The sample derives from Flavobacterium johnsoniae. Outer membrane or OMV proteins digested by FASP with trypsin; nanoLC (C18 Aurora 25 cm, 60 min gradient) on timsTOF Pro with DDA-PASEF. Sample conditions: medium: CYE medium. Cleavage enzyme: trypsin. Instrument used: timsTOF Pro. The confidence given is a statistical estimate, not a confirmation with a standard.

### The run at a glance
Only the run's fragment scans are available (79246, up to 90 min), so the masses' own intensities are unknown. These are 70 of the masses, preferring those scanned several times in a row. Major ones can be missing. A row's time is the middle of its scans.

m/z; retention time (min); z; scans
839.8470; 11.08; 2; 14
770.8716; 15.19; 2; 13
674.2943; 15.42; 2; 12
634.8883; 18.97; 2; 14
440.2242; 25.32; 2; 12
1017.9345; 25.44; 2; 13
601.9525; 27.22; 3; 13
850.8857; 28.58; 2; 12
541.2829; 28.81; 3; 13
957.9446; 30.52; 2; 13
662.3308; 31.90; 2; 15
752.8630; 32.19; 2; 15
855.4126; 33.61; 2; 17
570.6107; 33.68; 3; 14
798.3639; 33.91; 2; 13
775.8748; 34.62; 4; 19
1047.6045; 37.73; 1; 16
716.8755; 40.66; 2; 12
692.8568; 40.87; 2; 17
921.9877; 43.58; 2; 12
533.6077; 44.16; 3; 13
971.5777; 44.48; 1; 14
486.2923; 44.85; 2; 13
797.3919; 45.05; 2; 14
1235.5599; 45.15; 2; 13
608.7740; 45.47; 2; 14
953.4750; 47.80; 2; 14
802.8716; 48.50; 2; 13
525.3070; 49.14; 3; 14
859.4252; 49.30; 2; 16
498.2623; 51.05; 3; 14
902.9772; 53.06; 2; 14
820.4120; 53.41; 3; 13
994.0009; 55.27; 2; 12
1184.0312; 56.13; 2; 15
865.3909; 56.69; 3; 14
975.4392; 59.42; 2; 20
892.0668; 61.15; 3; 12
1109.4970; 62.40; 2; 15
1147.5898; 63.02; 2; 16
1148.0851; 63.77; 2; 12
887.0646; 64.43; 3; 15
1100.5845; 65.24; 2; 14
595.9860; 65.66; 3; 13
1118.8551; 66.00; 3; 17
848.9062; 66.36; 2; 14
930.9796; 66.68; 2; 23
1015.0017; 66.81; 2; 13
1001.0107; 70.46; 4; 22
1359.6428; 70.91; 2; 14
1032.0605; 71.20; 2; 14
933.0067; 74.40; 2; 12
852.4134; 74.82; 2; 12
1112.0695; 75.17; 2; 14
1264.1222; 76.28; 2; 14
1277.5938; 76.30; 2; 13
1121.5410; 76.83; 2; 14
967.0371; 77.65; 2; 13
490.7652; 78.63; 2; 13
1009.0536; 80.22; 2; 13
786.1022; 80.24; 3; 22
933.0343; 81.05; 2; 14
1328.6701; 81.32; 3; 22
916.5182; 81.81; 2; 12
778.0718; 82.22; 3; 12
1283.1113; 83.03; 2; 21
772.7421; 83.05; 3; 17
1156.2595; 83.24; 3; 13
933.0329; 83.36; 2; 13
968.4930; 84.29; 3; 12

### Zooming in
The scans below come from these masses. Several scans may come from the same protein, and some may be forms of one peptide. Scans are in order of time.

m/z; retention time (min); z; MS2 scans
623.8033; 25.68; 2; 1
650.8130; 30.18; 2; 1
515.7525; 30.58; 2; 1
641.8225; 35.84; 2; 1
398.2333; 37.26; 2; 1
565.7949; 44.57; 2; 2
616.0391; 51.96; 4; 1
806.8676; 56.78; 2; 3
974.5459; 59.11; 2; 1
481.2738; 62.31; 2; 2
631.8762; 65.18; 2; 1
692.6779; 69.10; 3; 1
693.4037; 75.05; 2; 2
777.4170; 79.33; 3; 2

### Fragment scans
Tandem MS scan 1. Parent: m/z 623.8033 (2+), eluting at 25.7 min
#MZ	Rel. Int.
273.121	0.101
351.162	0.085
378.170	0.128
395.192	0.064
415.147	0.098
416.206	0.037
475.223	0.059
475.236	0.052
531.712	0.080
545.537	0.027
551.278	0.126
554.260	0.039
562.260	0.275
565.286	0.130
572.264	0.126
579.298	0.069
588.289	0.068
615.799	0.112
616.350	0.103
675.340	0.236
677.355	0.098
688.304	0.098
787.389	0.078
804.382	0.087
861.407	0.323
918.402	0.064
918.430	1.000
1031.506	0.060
Interpreted peaks: 475.223 y4, 562.260 y5, 675.340 y6, 804.382 y7, 861.407 y8, 918.430 y9, 1031.506 y10, 588.289 y12++, 572.264 b7, 554.260 b7-H2O
Likeliest peptide: AGSLGGELSDNAR, secure, 99%

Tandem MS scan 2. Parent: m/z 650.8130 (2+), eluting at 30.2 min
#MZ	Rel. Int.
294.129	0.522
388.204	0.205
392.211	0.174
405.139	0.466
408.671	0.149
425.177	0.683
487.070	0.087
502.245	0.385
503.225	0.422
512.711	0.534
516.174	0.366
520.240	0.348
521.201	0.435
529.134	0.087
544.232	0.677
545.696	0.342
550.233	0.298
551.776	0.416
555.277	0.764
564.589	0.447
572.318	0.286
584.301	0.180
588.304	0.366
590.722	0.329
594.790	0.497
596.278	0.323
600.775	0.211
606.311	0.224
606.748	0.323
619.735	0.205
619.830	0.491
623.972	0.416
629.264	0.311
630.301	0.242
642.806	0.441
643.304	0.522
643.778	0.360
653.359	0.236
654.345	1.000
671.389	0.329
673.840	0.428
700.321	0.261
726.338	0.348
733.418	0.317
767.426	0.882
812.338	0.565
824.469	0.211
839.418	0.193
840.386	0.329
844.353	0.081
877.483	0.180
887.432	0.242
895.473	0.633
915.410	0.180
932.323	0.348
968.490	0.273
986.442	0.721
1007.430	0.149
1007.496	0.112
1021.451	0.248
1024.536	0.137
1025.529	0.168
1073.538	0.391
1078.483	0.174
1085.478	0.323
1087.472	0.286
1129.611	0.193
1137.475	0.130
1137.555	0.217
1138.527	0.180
Interpreted peaks: 392.211 y4, 555.277 y5, 654.345 y6, 767.426 y7, 895.473 y8, 1024.536 y9, 877.483 y8-H2O, 1007.496 y9-NH3, 516.174 b4-H2O, 629.264 b5-H2O, 1137.475 b10-NH3
Likeliest peptide: EM[Oxidation]EQIVYSGTK, probable, 90%

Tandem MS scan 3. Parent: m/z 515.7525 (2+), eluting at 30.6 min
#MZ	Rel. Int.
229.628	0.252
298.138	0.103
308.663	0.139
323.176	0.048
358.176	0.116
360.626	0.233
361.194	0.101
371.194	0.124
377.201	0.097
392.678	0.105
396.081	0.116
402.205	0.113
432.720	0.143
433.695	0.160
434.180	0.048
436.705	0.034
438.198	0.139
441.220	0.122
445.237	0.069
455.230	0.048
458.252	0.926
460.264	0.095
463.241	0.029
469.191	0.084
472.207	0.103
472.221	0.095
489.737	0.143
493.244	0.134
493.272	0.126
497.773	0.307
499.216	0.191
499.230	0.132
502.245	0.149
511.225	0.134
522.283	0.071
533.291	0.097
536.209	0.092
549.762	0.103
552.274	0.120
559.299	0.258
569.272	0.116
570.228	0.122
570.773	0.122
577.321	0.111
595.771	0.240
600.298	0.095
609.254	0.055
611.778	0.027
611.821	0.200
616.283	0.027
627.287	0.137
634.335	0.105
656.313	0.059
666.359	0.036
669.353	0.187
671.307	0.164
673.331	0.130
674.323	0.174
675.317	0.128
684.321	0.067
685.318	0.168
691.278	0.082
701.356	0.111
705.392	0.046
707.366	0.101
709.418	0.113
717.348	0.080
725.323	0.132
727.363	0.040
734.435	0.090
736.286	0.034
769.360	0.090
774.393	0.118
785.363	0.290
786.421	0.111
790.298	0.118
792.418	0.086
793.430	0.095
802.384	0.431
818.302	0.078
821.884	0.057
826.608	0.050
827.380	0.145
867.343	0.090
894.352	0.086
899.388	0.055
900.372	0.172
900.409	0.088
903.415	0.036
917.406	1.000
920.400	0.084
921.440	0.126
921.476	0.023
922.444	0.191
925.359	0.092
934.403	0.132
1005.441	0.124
Interpreted peaks: 361.194 y2, 458.252 y3, 559.299 y4, 674.323 y5, 802.384 y6, 917.406 y7, 472.207 b4, 441.220 y3-NH3, 656.313 y5-H2O, 785.363 y6-NH3, 899.388 y7-H2O, 900.372 y7-NH3
Likeliest peptide: IDQDTPWR, secure, 99%

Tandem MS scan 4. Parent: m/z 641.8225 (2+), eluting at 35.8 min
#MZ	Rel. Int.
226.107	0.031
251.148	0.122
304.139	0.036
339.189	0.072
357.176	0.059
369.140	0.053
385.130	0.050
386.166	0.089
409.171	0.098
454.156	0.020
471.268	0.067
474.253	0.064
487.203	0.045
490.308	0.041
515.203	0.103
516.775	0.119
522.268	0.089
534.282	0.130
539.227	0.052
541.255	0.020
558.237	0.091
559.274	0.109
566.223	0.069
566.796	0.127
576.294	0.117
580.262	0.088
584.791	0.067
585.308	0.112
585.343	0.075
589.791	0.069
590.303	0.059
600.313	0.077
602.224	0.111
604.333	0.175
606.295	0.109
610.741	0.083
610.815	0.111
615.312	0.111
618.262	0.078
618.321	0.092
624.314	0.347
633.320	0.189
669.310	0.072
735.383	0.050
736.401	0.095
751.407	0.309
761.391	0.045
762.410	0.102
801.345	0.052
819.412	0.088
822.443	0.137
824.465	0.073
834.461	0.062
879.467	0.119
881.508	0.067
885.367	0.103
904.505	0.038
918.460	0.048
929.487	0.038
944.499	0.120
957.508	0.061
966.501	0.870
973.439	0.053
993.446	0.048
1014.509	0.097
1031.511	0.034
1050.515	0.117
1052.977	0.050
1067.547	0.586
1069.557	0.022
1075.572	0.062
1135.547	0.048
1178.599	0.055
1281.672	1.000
Interpreted peaks: 490.308 y4, 604.333 y5, 751.407 y6, 822.443 y7, 879.467 y8, 966.501 y9, 1067.547 y10, 534.282 y10++, 584.791 y11++, 1050.515 y10-NH3, 576.294 y11-NH3++, 386.166 b4-H2O, 515.203 b6-NH3, 633.320 p-NH3++
Likeliest peptide: NTTSGAFNITTR, secure, 99%

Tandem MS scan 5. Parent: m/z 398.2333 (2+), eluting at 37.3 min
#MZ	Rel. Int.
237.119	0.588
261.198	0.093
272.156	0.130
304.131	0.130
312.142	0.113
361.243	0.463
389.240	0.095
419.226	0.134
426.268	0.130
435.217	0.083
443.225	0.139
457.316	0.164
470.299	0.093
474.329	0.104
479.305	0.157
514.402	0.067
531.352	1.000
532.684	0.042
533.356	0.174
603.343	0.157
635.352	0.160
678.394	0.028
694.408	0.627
Interpreted peaks: 361.243 y3, 474.329 y4, 531.352 y5, 694.408 y6, 435.217 b4, 304.131 b3-H2O, 237.119 a2
Likeliest peptide: TYGITLK, secure, 99%

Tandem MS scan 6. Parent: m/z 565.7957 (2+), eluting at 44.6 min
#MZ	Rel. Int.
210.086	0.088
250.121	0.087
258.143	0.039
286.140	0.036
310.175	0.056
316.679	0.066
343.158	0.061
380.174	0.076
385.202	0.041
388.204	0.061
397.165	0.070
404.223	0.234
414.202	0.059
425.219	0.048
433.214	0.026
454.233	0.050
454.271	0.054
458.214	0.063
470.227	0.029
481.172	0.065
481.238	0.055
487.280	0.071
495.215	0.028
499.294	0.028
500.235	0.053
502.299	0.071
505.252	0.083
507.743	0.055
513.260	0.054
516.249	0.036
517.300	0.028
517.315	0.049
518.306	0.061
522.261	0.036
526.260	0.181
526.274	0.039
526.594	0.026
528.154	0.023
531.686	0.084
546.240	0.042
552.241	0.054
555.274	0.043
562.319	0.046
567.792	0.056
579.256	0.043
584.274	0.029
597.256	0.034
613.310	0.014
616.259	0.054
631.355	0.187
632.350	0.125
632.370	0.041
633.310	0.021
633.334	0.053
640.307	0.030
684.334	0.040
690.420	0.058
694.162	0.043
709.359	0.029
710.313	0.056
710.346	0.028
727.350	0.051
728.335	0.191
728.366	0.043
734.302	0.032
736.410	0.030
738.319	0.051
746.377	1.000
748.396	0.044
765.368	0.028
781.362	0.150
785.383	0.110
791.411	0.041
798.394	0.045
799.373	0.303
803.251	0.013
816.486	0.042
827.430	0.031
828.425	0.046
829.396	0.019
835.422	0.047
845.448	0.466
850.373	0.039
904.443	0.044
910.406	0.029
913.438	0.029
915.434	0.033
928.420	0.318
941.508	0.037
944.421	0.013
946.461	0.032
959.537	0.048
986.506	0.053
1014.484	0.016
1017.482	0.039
Interpreted peaks: 404.223 y4, 517.315 y5, 631.355 y6, 746.377 y7, 845.448 y8, 286.140 b3, 385.202 b4, 500.235 b5, 727.350 b7, 798.394 b8, 499.294 y5-H2O, 728.366 y7-H2O, 827.430 y8-H2O, 828.425 y8-NH3, 941.508 y9-NH3, 597.256 b6-NH3, 709.359 b7-H2O, 710.346 b7-NH3, 781.362 b8-NH3, 258.143 a3, 343.158 int. DNI
Likeliest peptide: DGLVDNIATGR, secure, 99%

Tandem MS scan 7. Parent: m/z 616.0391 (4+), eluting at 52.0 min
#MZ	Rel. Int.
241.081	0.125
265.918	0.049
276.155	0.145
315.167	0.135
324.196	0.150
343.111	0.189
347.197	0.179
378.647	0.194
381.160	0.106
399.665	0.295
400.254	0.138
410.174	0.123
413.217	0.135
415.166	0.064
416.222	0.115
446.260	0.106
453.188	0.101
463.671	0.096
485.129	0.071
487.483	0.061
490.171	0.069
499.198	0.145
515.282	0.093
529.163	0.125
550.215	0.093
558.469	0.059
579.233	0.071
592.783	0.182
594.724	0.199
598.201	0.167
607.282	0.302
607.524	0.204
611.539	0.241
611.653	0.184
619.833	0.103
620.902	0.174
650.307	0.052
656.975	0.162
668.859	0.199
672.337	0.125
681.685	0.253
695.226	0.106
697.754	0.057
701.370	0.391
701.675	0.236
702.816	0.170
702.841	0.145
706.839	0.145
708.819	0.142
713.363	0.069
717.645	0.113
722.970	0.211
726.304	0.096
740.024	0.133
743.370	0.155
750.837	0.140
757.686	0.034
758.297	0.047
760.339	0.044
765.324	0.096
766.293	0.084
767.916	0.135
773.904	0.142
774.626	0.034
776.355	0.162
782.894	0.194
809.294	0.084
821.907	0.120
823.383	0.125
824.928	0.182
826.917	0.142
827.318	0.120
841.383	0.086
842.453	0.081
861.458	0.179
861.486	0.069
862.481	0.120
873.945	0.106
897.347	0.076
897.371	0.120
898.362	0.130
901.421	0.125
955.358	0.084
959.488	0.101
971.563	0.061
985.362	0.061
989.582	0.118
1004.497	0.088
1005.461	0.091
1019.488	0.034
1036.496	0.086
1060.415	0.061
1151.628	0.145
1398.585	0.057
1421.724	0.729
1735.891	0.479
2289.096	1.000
Interpreted peaks: 276.155 y2, 1151.628 y9, 619.833 y10++, 701.370 y11++, 782.894 y12++, 701.675 y17+++, 2289.096 y19, 897.347 b9, 1060.415 b10, 842.453 y7-H2O, 773.904 y12-H2O++, 695.226 b7-H2O, 611.539 p-H2O++++
Likeliest peptide: DGGEGHC[Carbamidomethyl]LAYYSYKDVEKLEK, probable, 90%
Apparently also in the isolation window: ISNISIGKEEGFQVEAK/3 at m/z 616.99, with 315.167 b3, 446.260 y4, 515.282 b5, 1036.496 y9, 1421.724 y13, 1735.891 y16

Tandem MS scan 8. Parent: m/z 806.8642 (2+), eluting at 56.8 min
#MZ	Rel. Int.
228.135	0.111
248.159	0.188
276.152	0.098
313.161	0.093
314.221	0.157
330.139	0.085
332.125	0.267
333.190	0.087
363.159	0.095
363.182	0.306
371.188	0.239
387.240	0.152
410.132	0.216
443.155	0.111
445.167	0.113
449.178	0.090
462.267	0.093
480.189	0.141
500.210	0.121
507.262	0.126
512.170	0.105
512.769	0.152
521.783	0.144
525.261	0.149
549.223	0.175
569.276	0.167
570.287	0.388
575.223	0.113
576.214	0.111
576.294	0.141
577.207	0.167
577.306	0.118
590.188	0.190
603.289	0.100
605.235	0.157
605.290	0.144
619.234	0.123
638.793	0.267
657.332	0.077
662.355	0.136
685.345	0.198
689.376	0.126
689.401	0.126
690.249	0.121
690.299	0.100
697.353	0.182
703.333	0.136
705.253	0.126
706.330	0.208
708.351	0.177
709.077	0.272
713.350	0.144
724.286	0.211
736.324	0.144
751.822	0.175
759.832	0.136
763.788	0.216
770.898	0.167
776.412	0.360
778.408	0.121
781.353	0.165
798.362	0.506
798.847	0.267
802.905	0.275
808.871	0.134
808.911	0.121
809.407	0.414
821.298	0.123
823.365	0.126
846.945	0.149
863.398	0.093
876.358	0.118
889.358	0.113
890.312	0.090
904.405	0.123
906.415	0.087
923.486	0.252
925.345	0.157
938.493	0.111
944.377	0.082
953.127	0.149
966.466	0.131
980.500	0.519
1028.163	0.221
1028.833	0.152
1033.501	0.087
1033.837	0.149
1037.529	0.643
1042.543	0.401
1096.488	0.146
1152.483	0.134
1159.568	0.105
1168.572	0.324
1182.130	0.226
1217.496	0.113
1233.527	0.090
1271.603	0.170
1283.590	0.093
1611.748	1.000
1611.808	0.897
Interpreted peaks: 248.159 y2, 363.182 y3, 576.294 y5, 689.376 y6, 776.412 y7, 923.486 y8, 980.500 y9, 1037.529 y10, 1168.572 y11, 1283.590 y12, 706.330 y13++, 330.139 b3, 445.167 b4, 576.214 b5, 690.249 b7, 1233.527 b12-NH3, 798.362 p-NH3++
Likeliest peptide: SNQDMGGFSLNVDTK, secure, 99%

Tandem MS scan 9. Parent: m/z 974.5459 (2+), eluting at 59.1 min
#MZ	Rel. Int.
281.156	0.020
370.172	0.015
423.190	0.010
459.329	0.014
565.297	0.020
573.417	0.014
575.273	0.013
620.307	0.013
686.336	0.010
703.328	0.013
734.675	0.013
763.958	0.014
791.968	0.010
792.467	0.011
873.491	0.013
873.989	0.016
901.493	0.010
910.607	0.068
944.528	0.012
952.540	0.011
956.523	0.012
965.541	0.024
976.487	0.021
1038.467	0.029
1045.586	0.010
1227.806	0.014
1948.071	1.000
Interpreted peaks: 459.329 y4, 910.607 y8, 791.968 y15++, 873.491 y16++, 423.190 b4, 1038.467 b10, 901.493 b17++, 575.273 b6-H2O, 703.328 b7-H2O, 965.541 p-H2O++, 1948.071 p, 792.467 y15++ isotope, 873.989 y16++ isotope
Likeliest peptide: TTYGGLQTTDPQLLALKK, probable, 90%

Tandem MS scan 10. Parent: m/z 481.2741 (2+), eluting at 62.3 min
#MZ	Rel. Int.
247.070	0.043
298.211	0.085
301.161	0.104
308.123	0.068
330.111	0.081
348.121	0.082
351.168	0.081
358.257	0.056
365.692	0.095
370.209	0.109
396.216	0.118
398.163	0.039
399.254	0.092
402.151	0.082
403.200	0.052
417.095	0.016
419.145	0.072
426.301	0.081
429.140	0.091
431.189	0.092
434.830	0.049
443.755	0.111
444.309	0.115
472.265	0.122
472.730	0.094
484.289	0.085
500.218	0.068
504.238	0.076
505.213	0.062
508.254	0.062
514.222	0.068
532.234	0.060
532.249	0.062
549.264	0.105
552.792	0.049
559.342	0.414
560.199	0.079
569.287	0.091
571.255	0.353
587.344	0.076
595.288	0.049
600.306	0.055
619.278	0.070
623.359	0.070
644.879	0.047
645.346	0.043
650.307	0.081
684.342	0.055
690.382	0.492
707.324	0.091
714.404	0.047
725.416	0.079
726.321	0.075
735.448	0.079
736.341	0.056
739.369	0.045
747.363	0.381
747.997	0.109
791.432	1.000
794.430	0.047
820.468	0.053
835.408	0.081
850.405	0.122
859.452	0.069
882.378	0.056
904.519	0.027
Interpreted peaks: 559.342 y5, 690.382 y6, 791.432 y7, 396.216 y7++, 904.519 y8, 403.200 b4, 443.755 y8-H2O++, 500.218 b5-H2O, 571.255 b6-H2O, 684.342 b7-H2O, 472.265 p-H2O++, 298.211 int. ALI, 330.111 int. TMD-H2O, 348.121 int. TMD
Likeliest peptide: GLTMDALIK, probable, 95%

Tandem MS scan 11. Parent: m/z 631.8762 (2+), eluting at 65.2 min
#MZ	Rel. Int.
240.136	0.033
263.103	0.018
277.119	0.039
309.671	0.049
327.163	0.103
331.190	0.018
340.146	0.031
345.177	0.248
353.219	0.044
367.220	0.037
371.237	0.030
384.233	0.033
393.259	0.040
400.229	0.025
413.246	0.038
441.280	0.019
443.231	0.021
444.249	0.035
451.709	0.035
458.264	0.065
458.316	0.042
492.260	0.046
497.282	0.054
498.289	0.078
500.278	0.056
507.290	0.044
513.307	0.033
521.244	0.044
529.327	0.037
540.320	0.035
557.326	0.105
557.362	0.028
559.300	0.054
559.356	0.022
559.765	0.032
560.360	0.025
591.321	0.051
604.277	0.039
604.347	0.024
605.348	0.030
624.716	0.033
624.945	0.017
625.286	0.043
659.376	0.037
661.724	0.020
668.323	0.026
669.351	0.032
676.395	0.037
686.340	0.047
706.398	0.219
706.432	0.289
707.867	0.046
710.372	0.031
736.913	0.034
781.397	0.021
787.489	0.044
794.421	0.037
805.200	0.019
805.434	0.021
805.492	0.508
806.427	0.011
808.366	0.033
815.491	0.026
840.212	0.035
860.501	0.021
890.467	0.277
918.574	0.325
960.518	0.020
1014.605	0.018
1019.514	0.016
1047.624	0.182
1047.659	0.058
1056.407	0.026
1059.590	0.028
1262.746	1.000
Interpreted peaks: 458.316 y4, 559.356 y5, 706.432 y6, 805.492 y7, 918.574 y8, 1047.624 y9, 345.177 b3, 458.264 b4, 557.326 b5, 805.434 b7, 441.280 y4-NH3, 787.489 y7-H2O, 327.163 b3-H2O, 1014.605 b9-NH3, 1262.746 p
Likeliest peptide: SKEIVFTLIGR, secure, 99%

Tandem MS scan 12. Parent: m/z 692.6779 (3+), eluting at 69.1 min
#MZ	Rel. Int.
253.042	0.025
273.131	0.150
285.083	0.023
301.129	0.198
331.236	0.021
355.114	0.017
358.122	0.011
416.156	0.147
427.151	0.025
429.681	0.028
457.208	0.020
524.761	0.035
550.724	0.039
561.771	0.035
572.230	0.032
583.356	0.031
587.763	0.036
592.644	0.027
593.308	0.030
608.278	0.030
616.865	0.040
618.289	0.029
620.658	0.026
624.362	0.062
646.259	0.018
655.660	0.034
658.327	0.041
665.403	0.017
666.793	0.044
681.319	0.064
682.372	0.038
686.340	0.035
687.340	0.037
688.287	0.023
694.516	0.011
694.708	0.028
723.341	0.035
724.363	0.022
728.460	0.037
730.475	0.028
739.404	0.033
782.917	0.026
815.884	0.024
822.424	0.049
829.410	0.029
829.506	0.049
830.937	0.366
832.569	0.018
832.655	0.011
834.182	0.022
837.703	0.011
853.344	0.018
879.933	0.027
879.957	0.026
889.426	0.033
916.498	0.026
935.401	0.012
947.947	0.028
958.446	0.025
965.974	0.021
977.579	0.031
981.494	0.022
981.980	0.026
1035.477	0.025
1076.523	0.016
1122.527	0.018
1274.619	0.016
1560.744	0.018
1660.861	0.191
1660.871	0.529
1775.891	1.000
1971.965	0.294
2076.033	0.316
Interpreted peaks: 331.236 y3, 728.460 y7, 829.506 y8, 624.362 y11++, 1660.861 y15, 830.937 y15++, 1775.891 y16, 981.494 y17++, 301.129 b2, 416.156 b3, 550.724 b9++, 822.424 y15-NH3++, 879.933 y16-NH3++, 273.131 a2
Likeliest peptide: NWDPSNDRDFTGLQVLAK, probable, 90%

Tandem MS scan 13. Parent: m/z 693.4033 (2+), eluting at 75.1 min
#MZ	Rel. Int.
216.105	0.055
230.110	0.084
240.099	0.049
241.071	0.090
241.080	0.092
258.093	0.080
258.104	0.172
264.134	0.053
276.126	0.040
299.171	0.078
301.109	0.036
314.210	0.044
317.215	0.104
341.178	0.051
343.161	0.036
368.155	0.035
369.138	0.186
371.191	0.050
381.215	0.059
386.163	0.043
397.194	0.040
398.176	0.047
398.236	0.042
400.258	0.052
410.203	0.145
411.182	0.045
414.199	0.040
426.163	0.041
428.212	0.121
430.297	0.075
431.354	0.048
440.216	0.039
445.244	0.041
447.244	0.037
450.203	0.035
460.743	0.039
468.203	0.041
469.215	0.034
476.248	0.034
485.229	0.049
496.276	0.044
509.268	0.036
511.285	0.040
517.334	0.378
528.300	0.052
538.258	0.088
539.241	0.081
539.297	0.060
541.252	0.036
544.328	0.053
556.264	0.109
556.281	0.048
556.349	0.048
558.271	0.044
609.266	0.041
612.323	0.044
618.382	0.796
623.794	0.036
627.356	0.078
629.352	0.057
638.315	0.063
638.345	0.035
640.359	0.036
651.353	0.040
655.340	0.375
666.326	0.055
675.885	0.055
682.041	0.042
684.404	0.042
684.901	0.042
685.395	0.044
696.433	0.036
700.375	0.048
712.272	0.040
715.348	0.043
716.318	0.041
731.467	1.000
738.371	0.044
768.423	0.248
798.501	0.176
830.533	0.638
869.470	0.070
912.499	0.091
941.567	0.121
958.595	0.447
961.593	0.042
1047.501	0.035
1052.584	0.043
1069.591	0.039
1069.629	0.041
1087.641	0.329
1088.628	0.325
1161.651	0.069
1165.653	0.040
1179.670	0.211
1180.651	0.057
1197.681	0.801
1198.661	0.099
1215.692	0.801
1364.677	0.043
Interpreted peaks: 317.215 y3, 430.297 y4, 517.334 y5, 618.382 y6, 731.467 y7, 830.533 y8, 958.595 y9, 1087.641 y10, 544.328 y10++, 1215.692 y11, 299.171 b3, 428.212 b4, 556.264 b5, 655.340 b6, 768.423 b7, 869.470 b8, 1069.591 b10, 941.567 y9-NH3, 1069.629 y10-H2O, 1197.681 y11-H2O, 1198.661 y11-NH3, 410.203 b4-H2O, 411.182 b4-NH3, 538.258 b5-H2O, 539.241 b5-NH3, 638.315 b6-NH3, 1165.653 b11-NH3, 684.404 p-H2O++, 314.210 int. VIT, 371.191 int. LQE, 684.901 p-H2O++ isotope
Likeliest peptide: GLQEQVITSILGK, secure, 99%

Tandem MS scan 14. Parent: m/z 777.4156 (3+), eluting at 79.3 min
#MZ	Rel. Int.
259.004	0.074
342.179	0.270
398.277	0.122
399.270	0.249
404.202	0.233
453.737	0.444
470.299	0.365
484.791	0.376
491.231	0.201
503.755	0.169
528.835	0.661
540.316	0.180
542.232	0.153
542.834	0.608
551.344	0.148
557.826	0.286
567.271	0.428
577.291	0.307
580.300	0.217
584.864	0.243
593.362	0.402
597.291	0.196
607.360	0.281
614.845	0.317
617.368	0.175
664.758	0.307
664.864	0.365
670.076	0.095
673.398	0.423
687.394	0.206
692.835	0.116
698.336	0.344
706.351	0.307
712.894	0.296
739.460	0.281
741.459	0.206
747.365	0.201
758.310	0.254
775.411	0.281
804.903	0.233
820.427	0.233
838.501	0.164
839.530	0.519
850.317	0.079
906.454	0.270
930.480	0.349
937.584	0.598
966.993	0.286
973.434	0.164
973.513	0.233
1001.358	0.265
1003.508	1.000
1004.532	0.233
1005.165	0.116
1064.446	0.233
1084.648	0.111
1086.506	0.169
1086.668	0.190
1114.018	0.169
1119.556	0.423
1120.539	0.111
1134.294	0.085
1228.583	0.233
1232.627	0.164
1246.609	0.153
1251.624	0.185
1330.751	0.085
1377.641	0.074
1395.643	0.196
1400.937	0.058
Interpreted peaks: 577.291 y5, 706.351 y6, 906.454 y8, 453.737 y8++, 1003.508 y9, 1246.609 y11, 966.993 y17++, 398.277 b4, 739.460 b7, 937.584 b9, 1084.648 b10, 542.834 b10++, 712.894 b13++, 1228.583 y11-H2O, 342.179 int. PPF, 540.316 int. PPFVV
Likeliest peptide: KLGVPPFVVFQDPSLEDMALK, probable, 90%

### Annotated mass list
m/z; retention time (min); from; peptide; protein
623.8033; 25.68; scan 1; AGSLGGELSDNAR; Iron complex outermembrane recepter protein (A0A1M5UDH3)
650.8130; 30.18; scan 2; EM[Oxidation]EQIVYSGTK; DNA helicase RecQ (A5FNA4)
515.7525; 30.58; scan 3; IDQDTPWR; Iron complex outermembrane recepter protein (A0A1M5UDH3)
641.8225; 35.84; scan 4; NTTSGAFNITTR; Iron complex outermembrane recepter protein (A0A1M5UDH3)
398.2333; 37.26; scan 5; TYGITLK; Iron complex outermembrane recepter protein (A0A1M5UDH3)
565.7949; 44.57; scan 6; DGLVDNIATGR; Iron complex outermembrane recepter protein (A0A1M5UDH3)
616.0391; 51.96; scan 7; DGGEGHC[Carbamidomethyl]LAYYSYKDVEKLEK; DNA helicase RecQ (A5FNA4)
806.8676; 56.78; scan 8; SNQDMGGFSLNVDTK; Iron complex outermembrane recepter protein (A0A1M5UDH3)
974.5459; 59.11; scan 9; TTYGGLQTTDPQLLALKK; Iron complex outermembrane recepter protein (A0A1M5UDH3)
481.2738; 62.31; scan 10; GLTMDALIK; DNA helicase RecQ (A5FNA4)
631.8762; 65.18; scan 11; SKEIVFTLIGR; DNA helicase RecQ (A5FNA4)
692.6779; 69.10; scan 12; NWDPSNDRDFTGLQVLAK; Iron complex outermembrane recepter protein (A0A1M5UDH3)
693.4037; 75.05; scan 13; GLQEQVITSILGK; DNA helicase RecQ (A5FNA4)
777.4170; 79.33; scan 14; KLGVPPFVVFQDPSLEDMALK; DNA helicase RecQ (A5FNA4)

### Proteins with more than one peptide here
- Scans 1, 3, 4, 5, 6, 8, 9 and 12: 8 peptides of Iron complex outermembrane recepter protein (SAMN05444388_113106, A0A1M5UDH3). These scans cover residues 221-232, 278-288, 365-387, 403-420, 537-554, 740-752 and 839-845 of its 848 residues.
- Scans 2, 7, 10, 11, 13 and 14: 6 peptides of DNA helicase RecQ (Fjoh_0281, A5FNA4). These scans cover residues 23-35, 329-349, 434-444, 554-574 and 652-671 of its 731 residues.